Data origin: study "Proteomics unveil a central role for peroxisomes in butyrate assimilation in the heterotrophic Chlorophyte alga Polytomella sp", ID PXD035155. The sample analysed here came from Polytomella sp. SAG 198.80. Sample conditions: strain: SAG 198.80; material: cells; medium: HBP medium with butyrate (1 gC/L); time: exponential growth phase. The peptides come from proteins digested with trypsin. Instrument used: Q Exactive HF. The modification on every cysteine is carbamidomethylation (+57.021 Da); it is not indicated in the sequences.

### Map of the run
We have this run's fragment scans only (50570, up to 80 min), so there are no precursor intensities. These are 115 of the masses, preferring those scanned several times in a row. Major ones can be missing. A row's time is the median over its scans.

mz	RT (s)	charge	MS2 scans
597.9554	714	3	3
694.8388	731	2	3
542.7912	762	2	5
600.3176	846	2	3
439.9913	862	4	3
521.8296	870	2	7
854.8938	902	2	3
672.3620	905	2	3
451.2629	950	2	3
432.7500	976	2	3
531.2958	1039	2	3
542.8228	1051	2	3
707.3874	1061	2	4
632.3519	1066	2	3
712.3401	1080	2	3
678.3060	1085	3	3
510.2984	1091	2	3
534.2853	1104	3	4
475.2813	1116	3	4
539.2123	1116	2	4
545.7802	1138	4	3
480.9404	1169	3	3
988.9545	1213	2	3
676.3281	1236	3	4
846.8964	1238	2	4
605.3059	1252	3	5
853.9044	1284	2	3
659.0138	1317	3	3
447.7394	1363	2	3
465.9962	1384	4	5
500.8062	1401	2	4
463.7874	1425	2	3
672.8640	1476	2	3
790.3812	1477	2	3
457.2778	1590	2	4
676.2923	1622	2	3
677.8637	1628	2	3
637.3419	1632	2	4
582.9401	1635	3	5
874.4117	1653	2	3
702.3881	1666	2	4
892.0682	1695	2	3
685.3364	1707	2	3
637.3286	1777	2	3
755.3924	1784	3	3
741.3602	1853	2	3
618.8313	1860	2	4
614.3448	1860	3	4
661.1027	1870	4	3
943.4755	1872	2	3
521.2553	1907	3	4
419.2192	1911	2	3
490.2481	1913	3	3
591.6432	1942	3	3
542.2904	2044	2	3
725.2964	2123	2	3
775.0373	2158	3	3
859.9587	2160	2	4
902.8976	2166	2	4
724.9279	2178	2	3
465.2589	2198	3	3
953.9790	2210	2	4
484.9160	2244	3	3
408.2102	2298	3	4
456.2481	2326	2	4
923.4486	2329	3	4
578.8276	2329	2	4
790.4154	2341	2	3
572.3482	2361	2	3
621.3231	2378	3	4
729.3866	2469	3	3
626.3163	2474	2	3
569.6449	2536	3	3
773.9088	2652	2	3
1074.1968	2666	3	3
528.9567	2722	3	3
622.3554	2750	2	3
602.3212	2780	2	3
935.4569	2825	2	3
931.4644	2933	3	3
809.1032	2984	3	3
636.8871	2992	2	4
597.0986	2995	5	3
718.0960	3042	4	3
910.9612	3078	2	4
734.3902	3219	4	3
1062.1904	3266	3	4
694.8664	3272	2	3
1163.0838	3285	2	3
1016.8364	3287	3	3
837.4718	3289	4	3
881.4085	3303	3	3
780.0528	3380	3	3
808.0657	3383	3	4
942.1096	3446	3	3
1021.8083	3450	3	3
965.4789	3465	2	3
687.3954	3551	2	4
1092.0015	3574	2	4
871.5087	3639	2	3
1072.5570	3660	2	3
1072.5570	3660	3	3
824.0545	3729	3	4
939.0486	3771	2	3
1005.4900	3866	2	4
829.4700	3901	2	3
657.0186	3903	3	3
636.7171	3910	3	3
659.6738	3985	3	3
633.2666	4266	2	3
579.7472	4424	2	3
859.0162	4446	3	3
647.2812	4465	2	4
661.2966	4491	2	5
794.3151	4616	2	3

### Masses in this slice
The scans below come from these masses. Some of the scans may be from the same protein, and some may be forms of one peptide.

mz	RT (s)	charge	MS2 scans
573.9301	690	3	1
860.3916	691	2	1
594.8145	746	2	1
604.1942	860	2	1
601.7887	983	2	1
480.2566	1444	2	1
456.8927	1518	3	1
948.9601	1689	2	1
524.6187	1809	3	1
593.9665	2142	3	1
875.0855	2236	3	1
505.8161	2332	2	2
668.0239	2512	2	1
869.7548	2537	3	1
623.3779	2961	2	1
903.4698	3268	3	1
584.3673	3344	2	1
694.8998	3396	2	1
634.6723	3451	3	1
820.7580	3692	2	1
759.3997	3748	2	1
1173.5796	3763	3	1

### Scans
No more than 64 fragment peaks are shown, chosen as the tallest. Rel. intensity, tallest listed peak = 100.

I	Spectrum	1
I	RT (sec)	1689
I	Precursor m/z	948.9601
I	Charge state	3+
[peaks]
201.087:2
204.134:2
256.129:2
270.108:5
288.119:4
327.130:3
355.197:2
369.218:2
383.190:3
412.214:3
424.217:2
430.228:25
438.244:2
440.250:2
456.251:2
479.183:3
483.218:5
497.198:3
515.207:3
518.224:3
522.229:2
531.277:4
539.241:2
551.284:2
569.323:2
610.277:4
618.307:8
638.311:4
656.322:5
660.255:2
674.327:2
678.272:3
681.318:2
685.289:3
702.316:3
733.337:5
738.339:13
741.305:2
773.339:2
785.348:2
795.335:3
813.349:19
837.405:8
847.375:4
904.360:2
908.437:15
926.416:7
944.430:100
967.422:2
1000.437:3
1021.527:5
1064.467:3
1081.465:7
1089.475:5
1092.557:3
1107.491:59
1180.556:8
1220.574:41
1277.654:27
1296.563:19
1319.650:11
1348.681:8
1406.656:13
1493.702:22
Likeliest peptide: none found
Some peaks fit a peptide that may have been co-isolated: AESISSVLYPNDSTPEGK/2 at m/z 947.46, with b2 201.087, y2 204.134, b3 288.119, y4 430.228, y5 531.277, y6 618.307, y7 733.337, y8 847.375, y9 944.430, y10 1107.491, y11 1220.574, y12 1319.650, y14 1493.702

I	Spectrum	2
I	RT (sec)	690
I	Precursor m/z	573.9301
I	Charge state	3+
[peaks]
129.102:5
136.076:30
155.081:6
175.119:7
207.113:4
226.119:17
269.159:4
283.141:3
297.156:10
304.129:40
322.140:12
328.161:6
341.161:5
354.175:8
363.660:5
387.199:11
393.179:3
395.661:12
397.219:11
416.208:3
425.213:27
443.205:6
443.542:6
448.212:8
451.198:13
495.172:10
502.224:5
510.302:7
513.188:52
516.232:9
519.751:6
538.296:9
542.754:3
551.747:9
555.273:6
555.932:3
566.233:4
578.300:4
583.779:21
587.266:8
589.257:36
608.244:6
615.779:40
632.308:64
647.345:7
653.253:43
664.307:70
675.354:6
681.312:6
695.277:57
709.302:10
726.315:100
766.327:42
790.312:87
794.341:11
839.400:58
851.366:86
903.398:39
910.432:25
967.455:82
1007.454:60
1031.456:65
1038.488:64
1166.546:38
Likeliest peptide: GTYAPGAAGAIHSDM(+15.99)ER - high, 99%
Fragment annotation:
136.076  imm(Y)
175.119  y1
226.119  APG internal
297.156  APGA internal
304.129  b3-H2O
322.140  b3
354.175  PGAAG internal
363.660  y6-CH4SO^2
387.199  y3-CH4SO
393.179  b4
395.661  y6^2
425.213  PGAAGA internal
451.198  y3
502.224  y4-CH4SO
516.232  y9^2
519.751  y10-CH4SO^2
551.747  y10^2
555.273  y11-CH4SO^2
583.779  y12-CH4SO^2
587.266  y11^2
589.257  y5-CH4SO
615.779  y12^2
632.308  y13-CH4SO^2
653.253  y5
664.307  y13^2
726.315  y6-CH4SO
790.312  y6
839.400  y7-CH4SO
903.398  y7
910.432  y8-CH4SO
967.455  y9-CH4SO
1031.456  y9
1166.546  y12-CH4SO

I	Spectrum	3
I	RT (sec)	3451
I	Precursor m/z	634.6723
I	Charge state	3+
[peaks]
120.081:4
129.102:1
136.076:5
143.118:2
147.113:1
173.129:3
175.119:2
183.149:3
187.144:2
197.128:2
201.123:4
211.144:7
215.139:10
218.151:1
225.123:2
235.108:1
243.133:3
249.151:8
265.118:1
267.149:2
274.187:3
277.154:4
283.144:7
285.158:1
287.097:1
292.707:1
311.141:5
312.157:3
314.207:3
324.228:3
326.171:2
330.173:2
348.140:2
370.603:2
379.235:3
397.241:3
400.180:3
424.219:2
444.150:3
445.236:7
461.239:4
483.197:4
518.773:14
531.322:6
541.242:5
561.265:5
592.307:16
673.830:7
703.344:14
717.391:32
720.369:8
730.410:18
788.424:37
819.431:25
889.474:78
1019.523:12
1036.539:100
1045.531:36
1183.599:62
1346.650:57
Likeliest peptide: ELSLIYFFTAGEKEVR - high, 99%
Fragment annotation:
120.081  imm(F)
136.076  imm(Y)
173.129  LS-CO internal
175.119  y1
201.123  LS internal
215.139  a2
225.123  b2-H2O
243.133  b2
274.187  y2
277.154  IY internal
312.157  b3-H2O
314.207  LSL internal
424.219  IYF internal
445.236  y8^2
518.773  y9^2
531.322  y4
592.307  y10^2
673.830  y11^2
717.391  y6
788.424  y7
889.474  y8
1019.523  y9-NH3
1036.539  y9
1183.599  y10
1346.650  y11

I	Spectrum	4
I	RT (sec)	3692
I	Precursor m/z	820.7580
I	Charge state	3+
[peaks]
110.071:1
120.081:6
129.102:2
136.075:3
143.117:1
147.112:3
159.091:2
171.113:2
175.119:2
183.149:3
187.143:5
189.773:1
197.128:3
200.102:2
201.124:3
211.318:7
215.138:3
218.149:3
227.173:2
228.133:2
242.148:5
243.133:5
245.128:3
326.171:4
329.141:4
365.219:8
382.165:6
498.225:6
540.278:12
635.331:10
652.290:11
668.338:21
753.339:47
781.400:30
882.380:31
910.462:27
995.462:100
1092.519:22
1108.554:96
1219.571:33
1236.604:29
Likeliest peptide: PNTVQQIEAQIQILETGDDFAK as its M+2 isotope - high, 98%
Fragment annotation:
120.081  imm(F)
129.102  y1-H2O
147.112  y1
200.102  AQ internal
201.124  y2-NH3
215.138  IE-CO internal
218.149  y2
227.173  IL internal
228.133  VQ internal
242.148  QI internal
243.133  IE internal
365.219  y3
540.278  b5
652.290  y6
668.338  b6
753.339  y7
882.380  y8
910.462  b8
995.462  y9
1092.519  b10-NH3
1108.554  y10
1219.571  y11-NH3
1236.604  y11

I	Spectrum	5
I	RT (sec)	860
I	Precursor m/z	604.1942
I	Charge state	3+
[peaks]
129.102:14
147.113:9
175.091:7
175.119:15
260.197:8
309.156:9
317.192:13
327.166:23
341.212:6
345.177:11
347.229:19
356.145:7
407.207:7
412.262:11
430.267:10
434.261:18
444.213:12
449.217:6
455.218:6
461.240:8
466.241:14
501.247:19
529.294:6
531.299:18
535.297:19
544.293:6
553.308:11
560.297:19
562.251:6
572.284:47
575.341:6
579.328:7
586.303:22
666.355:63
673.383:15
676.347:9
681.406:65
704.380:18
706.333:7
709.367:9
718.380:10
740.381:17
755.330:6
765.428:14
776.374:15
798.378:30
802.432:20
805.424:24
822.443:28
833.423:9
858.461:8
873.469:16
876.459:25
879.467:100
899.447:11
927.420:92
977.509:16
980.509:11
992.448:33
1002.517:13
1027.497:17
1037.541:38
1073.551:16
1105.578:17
Likeliest peptide: no confident match

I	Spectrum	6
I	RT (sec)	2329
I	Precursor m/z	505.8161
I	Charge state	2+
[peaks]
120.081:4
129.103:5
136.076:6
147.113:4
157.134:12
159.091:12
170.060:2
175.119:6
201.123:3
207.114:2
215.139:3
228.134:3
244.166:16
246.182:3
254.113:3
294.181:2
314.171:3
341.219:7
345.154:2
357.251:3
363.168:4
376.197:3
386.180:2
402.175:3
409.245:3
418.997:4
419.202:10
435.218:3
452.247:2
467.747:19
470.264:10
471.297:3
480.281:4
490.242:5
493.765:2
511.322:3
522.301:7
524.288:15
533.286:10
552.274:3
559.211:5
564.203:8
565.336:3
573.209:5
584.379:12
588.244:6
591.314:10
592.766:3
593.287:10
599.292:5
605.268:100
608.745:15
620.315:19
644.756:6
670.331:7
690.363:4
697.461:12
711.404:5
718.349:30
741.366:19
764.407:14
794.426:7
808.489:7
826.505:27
Likeliest peptide: ALELLNLPK - high, 99%
Fragment annotation:
129.103  y1-H2O
147.113  y1
157.134  a2
244.166  y2
314.171  b3
357.251  y3
409.245  b4-H2O
471.297  y4
584.379  y5
697.461  y6
808.489  y7-H2O
826.505  y7

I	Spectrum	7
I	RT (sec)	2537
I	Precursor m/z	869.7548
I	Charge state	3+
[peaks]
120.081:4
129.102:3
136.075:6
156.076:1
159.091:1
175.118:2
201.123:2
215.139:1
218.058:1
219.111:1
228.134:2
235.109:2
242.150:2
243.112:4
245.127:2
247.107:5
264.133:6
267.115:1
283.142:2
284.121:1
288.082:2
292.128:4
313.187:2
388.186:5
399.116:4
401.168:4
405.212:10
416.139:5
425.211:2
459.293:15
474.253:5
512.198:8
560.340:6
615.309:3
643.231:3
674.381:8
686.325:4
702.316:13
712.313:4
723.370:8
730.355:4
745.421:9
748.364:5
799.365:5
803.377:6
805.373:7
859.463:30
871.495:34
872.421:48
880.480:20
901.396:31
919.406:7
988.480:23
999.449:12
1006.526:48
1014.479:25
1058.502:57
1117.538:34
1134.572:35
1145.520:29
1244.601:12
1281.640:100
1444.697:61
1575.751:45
Likeliest peptide: QYLVQDGDIMYFQFNANTPSKK - high, 99%
Fragment annotation:
120.081  imm(F)
129.102  y1-H2O
136.075  imm(Y)
228.134  VQ internal
264.133  a2
288.082  DGD internal
292.128  b2
313.187  PSK internal
388.186  b3-NH3
405.212  b3
416.139  QDGD internal
459.293  y4
560.340  y5
615.309  b5-NH3
674.381  y6
730.355  b6-NH3
745.421  y7
859.463  y8
901.396  b8-H2O
919.406  b8
988.480  y17^2
1006.526  y9
1014.479  b9-H2O
1134.572  y10
1145.520  b10-H2O
1281.640  y11
1444.697  y12
1575.751  y13

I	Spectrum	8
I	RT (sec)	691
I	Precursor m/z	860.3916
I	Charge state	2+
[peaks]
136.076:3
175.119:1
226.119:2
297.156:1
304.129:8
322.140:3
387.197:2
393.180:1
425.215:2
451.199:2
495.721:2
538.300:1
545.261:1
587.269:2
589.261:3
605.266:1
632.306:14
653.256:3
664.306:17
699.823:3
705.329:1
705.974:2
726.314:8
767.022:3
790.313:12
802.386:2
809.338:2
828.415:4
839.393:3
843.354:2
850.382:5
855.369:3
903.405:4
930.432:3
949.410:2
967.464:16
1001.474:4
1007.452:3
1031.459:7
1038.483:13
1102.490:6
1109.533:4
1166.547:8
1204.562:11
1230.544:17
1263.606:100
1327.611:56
The same neutral mass as scan 2, in a different charge state and at about the same time. Recurring here: scan 2's y1, y3, y5, y6, y7, y9, y11^2 and y13^2.
Likeliest peptide: GTYAPGAAGAIHSDM(+15.99)ER - high, 99%
Fragment annotation:
136.076  imm(Y)
175.119  y1
226.119  APG internal
297.156  APGA internal
304.129  b3-H2O
322.140  b3
387.197  y3-CH4SO
393.180  b4
425.215  PGAAGA internal
451.199  y3
587.269  y11^2
589.261  y5-CH4SO
632.306  y13-CH4SO^2
653.256  y5
664.306  y13^2
699.823  y14^2
726.314  y6-CH4SO
790.313  y6
903.405  y7
967.464  y9-CH4SO
1031.459  y9
1102.490  y10
1109.533  y11-CH4SO
1166.547  y12-CH4SO
1230.544  y12
1263.606  y13-CH4SO
1327.611  y13

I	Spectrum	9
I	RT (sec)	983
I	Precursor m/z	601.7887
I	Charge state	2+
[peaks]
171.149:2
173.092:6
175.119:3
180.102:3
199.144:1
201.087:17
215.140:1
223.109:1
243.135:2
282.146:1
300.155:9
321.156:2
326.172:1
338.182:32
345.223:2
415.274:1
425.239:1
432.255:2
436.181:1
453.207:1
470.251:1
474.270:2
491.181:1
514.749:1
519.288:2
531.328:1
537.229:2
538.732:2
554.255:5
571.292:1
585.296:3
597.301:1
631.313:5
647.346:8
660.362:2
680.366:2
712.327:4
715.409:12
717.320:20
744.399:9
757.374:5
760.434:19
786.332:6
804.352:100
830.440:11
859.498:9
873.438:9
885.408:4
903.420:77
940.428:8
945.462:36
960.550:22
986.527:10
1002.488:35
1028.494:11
Likeliest peptide: AEVVSYTDYR - high, 99%
Fragment annotation:
171.149  VV-CO internal
173.092  a2
175.119  y1
199.144  VV internal
201.087  b2
282.146  b3-H2O
300.155  b3
321.156  y2-NH3
338.182  y2
436.181  y3-NH3
453.207  y3
537.229  y4-NH3
554.255  y4
631.313  b6-H2O
717.320  y5
804.352  y6
885.408  y7-H2O
903.420  y7
1002.488  y8

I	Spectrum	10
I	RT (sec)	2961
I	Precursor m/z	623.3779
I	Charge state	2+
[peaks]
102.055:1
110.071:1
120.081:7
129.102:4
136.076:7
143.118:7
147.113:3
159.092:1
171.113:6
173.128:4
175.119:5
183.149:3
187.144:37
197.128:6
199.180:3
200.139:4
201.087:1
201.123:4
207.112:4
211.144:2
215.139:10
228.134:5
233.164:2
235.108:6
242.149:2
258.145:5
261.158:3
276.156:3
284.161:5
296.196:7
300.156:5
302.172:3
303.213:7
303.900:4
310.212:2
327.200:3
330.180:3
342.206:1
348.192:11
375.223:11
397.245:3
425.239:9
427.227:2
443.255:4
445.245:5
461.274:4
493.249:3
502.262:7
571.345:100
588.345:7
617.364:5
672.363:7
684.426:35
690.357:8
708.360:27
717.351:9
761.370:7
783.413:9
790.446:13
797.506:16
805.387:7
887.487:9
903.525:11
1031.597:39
Likeliest peptide: TLSFLIPVVEK - high, 99%
Fragment annotation:
102.055  imm(E)
120.081  imm(F)
129.102  y1-H2O
147.113  y1
173.128  LS-CO internal
183.149  IP-CO internal
187.144  a2
197.128  b2-H2O
201.123  LS internal
207.112  SF-CO internal
211.144  IP internal
215.139  b2
233.164  FL-CO internal
235.108  SF internal
258.145  y2-H2O
261.158  FL internal
276.156  y2
284.161  b3-H2O
296.196  PVV internal
302.172  b3
310.212  IPV internal
330.180  LSF-H2O internal
348.192  LSF internal
375.223  y3
425.239  PVVE internal
461.274  LSFL internal
571.345  y5
684.426  y6
797.506  y7
1031.597  y9

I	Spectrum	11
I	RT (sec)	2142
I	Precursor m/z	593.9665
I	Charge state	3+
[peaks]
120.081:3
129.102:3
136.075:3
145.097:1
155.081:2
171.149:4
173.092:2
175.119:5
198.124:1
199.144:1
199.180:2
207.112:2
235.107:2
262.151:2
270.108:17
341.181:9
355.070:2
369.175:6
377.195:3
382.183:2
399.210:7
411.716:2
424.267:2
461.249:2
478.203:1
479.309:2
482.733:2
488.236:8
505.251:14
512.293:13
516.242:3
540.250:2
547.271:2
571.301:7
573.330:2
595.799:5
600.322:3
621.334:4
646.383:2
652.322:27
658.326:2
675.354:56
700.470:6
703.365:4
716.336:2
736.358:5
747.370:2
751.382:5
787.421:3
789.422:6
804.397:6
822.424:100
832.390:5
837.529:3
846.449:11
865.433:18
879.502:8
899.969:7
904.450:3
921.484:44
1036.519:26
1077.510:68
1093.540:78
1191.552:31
Likeliest peptide: VVDFKNPDNVFGCLR - high, 99%
Fragment annotation:
120.081  imm(F)
171.149  a2
175.119  y1
199.144  b2
505.251  y4
652.322  y5
658.326  b12-NH3^2
703.365  b6
751.382  y6
832.390  y14-NH3^2
865.433  y7
1077.510  y9
1191.552  y10

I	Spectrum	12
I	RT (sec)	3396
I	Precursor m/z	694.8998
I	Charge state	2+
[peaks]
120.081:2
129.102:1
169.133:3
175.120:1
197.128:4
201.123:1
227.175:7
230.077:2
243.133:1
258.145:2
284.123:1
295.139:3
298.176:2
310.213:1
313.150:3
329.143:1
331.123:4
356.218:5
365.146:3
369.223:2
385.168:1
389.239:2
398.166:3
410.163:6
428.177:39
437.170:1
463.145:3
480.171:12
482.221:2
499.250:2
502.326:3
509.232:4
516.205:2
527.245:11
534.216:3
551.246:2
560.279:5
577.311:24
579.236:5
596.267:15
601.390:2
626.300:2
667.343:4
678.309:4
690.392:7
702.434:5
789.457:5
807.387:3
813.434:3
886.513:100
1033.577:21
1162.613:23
Likeliest peptide: LLEFPVIPSFAR - high, 99%
Fragment annotation:
120.081  imm(F)
169.133  PV-CO internal
175.120  y1
197.128  PV internal
227.175  b2
243.133  LE internal
298.176  IPS internal
310.213  PVI internal
356.218  b3
560.279  y5-NH3
577.311  y5
690.392  y6
789.457  y7
886.513  y8
1033.577  y9
1162.613  y10

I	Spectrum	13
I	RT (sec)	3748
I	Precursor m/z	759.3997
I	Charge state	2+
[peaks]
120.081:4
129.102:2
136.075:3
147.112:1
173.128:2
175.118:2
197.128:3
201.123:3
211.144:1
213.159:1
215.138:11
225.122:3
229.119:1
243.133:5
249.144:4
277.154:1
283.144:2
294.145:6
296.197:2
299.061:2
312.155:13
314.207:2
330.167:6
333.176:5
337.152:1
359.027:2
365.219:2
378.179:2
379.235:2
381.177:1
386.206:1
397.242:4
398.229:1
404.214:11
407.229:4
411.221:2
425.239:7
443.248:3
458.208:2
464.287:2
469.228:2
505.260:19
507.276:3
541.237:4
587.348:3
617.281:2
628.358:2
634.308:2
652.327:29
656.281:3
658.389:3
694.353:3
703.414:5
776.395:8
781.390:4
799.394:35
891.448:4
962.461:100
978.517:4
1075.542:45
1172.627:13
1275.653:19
Compared with scan 3, this peptide measures about 384.21 Da lighter. Shared peaks include scan 3's b2. Moved by the same mass: that scan's y4 to 147.112 (y1 here), y6 to 333.176 (y3 here), y7 to 404.214 (y4 here), y8 to 505.260 (y5 here), y9 to 652.327 (y6 here).
Likeliest peptide: ELSLIYFFTAGEK - high, 99%
Fragment annotation:
120.081  imm(F)
129.102  y1-H2O
136.075  imm(Y)
147.112  y1
173.128  LS-CO internal
201.123  LS internal
215.138  a2
225.122  b2-H2O
243.133  b2
277.154  IY internal
296.197  LSL-H2O internal
312.155  b3-H2O
314.207  LSL internal
330.167  b3
333.176  y3
386.206  y4-H2O
404.214  y4
425.239  b4-H2O
443.248  b4
458.208  YFF internal
505.260  y5
652.327  y6
781.390  y7-H2O
799.394  y7
962.461  y8
1075.542  y9
1275.653  y11

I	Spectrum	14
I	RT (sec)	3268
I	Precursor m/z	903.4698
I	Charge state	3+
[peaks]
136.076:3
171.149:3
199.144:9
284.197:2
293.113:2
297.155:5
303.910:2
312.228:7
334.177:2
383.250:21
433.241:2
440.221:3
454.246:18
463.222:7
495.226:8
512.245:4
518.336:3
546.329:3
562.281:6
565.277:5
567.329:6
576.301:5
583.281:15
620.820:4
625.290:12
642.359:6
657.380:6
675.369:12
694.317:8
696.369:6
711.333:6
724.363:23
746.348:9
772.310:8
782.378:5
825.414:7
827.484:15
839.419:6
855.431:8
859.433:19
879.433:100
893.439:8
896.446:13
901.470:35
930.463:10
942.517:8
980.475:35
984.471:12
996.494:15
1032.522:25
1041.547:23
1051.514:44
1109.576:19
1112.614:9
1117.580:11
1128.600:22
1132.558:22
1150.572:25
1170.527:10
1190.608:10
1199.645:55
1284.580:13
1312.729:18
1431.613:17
Likeliest peptide: GAAEGAGLGNNFLSHISAVDGIFHVVR - fairly high, 90%
Fragment annotation:
657.380  y5
827.484  y7
942.517  y8
1041.547  y19^2
1112.614  y10
1117.580  y21-H2O^2
1199.645  y11
1312.729  y12

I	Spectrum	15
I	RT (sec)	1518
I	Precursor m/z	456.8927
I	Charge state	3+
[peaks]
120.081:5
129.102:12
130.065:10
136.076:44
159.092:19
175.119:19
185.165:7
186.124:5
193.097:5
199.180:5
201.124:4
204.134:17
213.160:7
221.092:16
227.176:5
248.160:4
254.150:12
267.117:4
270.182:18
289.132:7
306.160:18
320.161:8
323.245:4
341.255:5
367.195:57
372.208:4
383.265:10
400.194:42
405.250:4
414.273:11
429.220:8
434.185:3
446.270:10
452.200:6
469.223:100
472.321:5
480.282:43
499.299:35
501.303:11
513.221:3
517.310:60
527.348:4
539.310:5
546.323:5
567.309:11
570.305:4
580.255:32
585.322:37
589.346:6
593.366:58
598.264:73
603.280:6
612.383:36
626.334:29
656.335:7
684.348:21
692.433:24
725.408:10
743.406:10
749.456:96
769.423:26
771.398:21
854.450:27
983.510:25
Likeliest peptide: KLVEDWEYMR - high, 99%
Fragment annotation:
136.076  imm(Y)
159.092  imm(W)
175.119  y1
289.132  y2-NH3
306.160  y2
323.245  b3-H2O
341.255  b3
452.200  y3-NH3
469.223  y3
567.309  b5-H2O
580.255  y4-H2O
585.322  b5
598.264  y4
743.406  a6
771.398  b6

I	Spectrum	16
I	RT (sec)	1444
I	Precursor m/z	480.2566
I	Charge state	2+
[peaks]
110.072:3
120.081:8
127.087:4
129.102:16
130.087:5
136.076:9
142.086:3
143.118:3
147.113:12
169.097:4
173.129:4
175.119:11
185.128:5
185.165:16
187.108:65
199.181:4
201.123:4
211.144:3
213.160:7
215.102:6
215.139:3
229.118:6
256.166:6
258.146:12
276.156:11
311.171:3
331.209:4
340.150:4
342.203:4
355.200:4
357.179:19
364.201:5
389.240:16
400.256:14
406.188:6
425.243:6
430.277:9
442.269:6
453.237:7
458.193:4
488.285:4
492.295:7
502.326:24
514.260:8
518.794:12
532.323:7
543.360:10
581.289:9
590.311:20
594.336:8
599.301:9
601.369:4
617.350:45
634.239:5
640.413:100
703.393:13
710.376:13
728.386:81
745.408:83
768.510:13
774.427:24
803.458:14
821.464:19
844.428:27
Likeliest peptide: DVQDLLEK - high, 99%
Fragment annotation:
129.102  y1-H2O
130.087  y1-NH3
147.113  y1
187.108  a2
201.123  DL-CO internal
215.102  b2
229.118  DL internal
258.146  y2-H2O
276.156  y2
342.203  DLL internal
357.179  QDL internal
364.201  y6-H2O^2
389.240  y3
458.193  b4
502.326  y4
617.350  y5
728.386  y6-NH3
745.408  y6

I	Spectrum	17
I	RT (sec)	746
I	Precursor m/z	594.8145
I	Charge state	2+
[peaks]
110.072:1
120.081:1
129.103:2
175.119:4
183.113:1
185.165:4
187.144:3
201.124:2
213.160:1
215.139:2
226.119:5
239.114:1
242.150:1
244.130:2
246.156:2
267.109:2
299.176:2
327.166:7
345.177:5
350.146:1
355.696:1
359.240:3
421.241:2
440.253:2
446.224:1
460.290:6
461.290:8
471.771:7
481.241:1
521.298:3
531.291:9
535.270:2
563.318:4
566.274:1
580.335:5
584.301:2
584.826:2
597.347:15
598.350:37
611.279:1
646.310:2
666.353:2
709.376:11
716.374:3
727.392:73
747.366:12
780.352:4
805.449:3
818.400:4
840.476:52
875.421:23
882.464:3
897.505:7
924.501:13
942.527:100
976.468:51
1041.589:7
Likeliest peptide: LVTGATDNEIR - high, 99%
Fragment annotation:
175.119  y1
185.165  a2
213.160  b2
531.291  y4
646.310  y5
747.366  y6
818.400  y7
875.421  y8
976.468  y9

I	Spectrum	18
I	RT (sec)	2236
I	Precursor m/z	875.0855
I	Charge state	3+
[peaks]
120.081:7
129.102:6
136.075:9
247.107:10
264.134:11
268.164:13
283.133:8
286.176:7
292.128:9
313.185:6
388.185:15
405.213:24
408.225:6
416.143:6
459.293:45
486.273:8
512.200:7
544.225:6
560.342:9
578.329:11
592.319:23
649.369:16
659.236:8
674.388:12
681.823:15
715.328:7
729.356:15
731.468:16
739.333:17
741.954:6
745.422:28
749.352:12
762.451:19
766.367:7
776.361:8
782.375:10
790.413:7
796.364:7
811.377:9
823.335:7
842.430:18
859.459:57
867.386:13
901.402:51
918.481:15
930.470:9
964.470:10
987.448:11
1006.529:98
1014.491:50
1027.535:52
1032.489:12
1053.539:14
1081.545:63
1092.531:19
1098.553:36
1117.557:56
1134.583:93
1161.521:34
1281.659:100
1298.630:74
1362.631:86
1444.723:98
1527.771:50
Compared with scan 7, the neutral mass is about 15.99 Da heavier. Recurring here: scan 7's y5, y6, y7, y8, y9, y10, y11 and y12.
Likeliest peptide: QYLVQDGDIM(+15.99)YFQFNANTPSKK - high, 99%
Fragment annotation:
120.081  imm(F)
129.102  y1-H2O
136.075  imm(Y)
264.134  a2
292.128  b2
313.185  PSK internal
388.185  b3-NH3
405.213  b3
416.143  QDGD internal
459.293  y4
486.273  b4-H2O
560.342  y5
674.388  y6
729.356  b6-H2O
745.422  y7
842.430  y8-NH3
859.459  y8
901.402  b8-H2O
987.448  y17-H2O^2
1006.529  y9
1014.491  b9-H2O
1032.489  b9
1117.557  y10-NH3
1134.583  y10
1161.521  b10-H2O
1281.659  y11
1444.723  y12

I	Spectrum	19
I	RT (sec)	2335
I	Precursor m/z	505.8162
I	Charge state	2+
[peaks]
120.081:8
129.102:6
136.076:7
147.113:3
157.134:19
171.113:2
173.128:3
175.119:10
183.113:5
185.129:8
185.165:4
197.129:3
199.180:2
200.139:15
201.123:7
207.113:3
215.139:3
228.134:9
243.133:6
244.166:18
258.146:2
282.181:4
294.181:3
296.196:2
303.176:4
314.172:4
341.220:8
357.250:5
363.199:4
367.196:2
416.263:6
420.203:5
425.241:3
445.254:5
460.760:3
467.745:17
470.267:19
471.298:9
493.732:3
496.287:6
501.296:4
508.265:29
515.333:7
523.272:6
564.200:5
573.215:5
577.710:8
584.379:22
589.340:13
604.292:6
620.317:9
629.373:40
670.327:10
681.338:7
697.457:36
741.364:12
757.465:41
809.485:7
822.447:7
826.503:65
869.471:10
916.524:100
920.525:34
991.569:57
Same precursor as scan 6 and at about the same time. Recurring here: scan 6's b3, y1, y2, y3, y4, y5, y6 and y7.
Likeliest peptide: ALELLNLPK - high, 99%
Fragment annotation:
129.102  y1-H2O
147.113  y1
157.134  a2
185.129  b2
244.166  y2
314.172  b3
357.250  y3
471.298  y4
584.379  y5
697.457  y6
809.485  y7-NH3
826.503  y7
Probable second peptide in the scan: NLLSVAYKNVIGAR/3 at m/z 506.63, with y1 175.119, b2 228.134, y3 303.176, b3 341.220, y4 416.263, y5 515.333, y6 629.373, y7 757.465, y9 991.569

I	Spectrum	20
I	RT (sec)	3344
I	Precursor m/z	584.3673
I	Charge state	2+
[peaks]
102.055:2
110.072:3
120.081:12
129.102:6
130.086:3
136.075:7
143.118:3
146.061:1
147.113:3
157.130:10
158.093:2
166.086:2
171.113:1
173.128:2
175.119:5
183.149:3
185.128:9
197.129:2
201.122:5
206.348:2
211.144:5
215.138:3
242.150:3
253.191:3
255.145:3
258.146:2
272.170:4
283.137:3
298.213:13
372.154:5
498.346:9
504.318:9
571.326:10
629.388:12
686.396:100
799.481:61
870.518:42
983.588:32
Likeliest peptide: ALLALGMILPR - high, 99%
Fragment annotation:
143.118  LG-CO internal
158.093  y1-NH3
171.113  LG internal
175.119  y1
183.149  LP-CO internal
185.128  b2
211.144  LP internal
242.150  ALG internal
255.145  y2-NH3
272.170  y2
298.213  b3
498.346  y4
629.388  y5
686.396  y6
799.481  y7
870.518  y8
983.588  y9

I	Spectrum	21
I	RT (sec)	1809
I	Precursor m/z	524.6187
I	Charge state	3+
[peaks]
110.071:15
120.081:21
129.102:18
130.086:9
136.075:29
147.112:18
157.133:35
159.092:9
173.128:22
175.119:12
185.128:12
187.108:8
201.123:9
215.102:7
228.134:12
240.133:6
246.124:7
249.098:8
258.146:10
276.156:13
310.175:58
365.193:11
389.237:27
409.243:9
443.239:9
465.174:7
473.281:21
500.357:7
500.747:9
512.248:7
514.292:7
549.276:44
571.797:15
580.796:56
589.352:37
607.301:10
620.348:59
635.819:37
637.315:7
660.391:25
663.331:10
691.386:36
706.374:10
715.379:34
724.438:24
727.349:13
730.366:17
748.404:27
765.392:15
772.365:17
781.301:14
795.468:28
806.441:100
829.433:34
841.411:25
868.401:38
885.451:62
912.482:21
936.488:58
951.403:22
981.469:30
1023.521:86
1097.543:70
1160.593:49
Likeliest peptide: ALVQHSEFASILEK - high, 99%
Fragment annotation:
110.071  imm(H)
120.081  imm(F)
129.102  y1-H2O
130.086  y1-NH3
147.112  y1
157.133  a2
185.128  b2
258.146  y2-H2O
276.156  y2
365.193  VQH internal
389.237  y3
571.797  y10-H2O^2
580.796  y10^2
589.352  y5
635.819  y11-H2O^2
660.391  y6
765.392  b7
936.488  y8
1023.521  y9
1160.593  y10

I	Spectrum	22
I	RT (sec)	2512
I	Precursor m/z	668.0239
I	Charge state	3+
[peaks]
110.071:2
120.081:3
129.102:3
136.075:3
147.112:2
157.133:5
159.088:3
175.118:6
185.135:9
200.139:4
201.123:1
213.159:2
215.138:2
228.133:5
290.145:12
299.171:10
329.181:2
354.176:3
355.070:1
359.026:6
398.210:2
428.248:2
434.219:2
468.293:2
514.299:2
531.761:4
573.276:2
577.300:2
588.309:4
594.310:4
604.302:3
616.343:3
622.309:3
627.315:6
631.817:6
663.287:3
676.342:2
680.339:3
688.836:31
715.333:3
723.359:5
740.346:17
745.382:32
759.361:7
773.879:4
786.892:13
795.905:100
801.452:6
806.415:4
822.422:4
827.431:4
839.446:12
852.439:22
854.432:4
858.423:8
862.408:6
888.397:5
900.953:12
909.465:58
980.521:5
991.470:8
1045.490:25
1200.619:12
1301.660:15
Likeliest peptide: ALNITLNSIGTELTRDDR - high, 99%
Fragment annotation:
157.133  a2
175.118  y1
200.139  LN-CO internal
201.123  SI internal
215.138  IT internal
228.133  LN internal
290.145  y2
299.171  b3
329.181  NIT internal
428.248  LNSI internal
531.761  y9^2
631.817  y11^2
688.836  y12^2
745.382  y13^2
786.892  y14-H2O^2
795.905  y14^2
852.439  y15^2
900.953  y16-NH3^2
909.465  y16^2
1045.490  y9-NH3

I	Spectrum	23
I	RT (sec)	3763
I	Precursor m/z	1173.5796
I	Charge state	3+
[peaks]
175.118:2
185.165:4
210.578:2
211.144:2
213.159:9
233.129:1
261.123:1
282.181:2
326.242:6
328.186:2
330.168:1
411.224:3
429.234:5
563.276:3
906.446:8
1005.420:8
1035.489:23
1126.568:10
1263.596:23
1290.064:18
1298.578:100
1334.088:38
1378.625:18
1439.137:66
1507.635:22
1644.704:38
Likeliest peptide: LVLVDTPLAPYFSENLTHEDLDEMNIEIMR as its M+1 isotope - fairly high, 90%
Fragment annotation:
175.118  y1
185.165  a2
211.144  PL internal
213.159  b2
261.123  PY internal
282.181  PLA internal
326.242  b3
328.186  LVD internal
429.234  LVDT internal
906.446  y7
1035.489  y8
1263.596  y10
1290.064  y21-NH3^2
1298.578  y21^2
1334.088  y22^2
1378.625  y11
1644.704  y13

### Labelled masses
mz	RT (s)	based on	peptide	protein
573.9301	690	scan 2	GTYAPGAAGAIHSDM(+15.99)ER	Obg-like ATPase homolog (A0A7S0UYI7)
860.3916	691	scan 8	GTYAPGAAGAIHSDM(+15.99)ER	Obg-like ATPase homolog (A0A7S0UYI7)
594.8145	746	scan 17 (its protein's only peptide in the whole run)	LVTGATDNEIR	Guanine nucleotide-binding protein subunit beta-like protein (A0A7S0VJW2) (rests on one peptide)
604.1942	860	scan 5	unlabelled	-
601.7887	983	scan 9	AEVVSYTDYR	Obg-like ATPase homolog (A0A7S0UYI7)
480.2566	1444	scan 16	DVQDLLEK	V-type proton ATPase subunit (A0A7S0VQI3)
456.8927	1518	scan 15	KLVEDWEYMR	V-type proton ATPase subunit (A0A7S0VQI3)
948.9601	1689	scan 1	unlabelled	-
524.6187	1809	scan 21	ALVQHSEFASILEK	Uncharacterized protein (A0A7S0VF92)
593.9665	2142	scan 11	VVDFKNPDNVFGCLR	Large ribosomal subunit protein bL25 beta domain-containing protein (A0A7S0UMH9)
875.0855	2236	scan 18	QYLVQDGDIM(+15.99)YFQFNANTPSKK	Obg-like ATPase homolog (A0A7S0UYI7)
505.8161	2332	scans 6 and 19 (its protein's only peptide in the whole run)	ALELLNLPK	Methyltransferase type 11 domain-containing protein (A0A7S0V2V2) (rests on one peptide)
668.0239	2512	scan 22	ALNITLNSIGTELTRDDR	V-type proton ATPase subunit (A0A7S0VQI3)
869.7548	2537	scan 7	QYLVQDGDIMYFQFNANTPSKK	Obg-like ATPase homolog (A0A7S0UYI7)
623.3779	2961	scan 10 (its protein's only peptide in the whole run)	TLSFLIPVVEK	ATP-dependent RNA helicase (A0A7S0V261) (rests on one peptide)
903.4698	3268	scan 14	GAAEGAGLGNNFLSHISAVDGIFHVVR	Obg-like ATPase homolog (A0A7S0UYI7)
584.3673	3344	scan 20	ALLALGMILPR	Uncharacterized protein (A0A7S0VF92)
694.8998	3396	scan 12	LLEFPVIPSFAR	Exonuclease domain-containing protein (A0A7S0YR66)
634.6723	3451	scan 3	ELSLIYFFTAGEKEVR	Obg-like ATPase homolog (A0A7S0UYI7)
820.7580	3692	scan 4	PNTVQQIEAQIQILETGDDFAK as its M+2 isotope	Uncharacterized protein (A0A7S0VF92)
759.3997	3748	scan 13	ELSLIYFFTAGEK	Obg-like ATPase homolog (A0A7S0UYI7)
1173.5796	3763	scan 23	LVLVDTPLAPYFSENLTHEDLDEMNIEIMR as its M+1 isotope	V-type proton ATPase subunit (A0A7S0VQI3)

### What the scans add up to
- Scans 2, 3, 7, 8, 9, 13, 14 and 18: 6 peptides of Obg-like ATPase homolog (PPAR00522_LOCUS8936, A0A7S0UYI7, Polytomella parva). These scans cover residues 101-127, 306-321, 328-344, 349-358 and 381-402 of its 402 residues.
- Scans 4, 20 and 21: 3 peptides of Uncharacterized protein (PPAR00522_LOCUS17732, A0A7S0VF92, Polytomella parva). These scans cover residues 2-23, 129-142 and 195-205 of its 265 residues.
- Scans 15, 16, 22 and 23: 4 peptides of V-type proton ATPase subunit (PPAR00522_LOCUS22465, A0A7S0VQI3, Polytomella parva). These scans cover residues 84-93, 128-135, 160-189 and 227-244 of its 322 residues.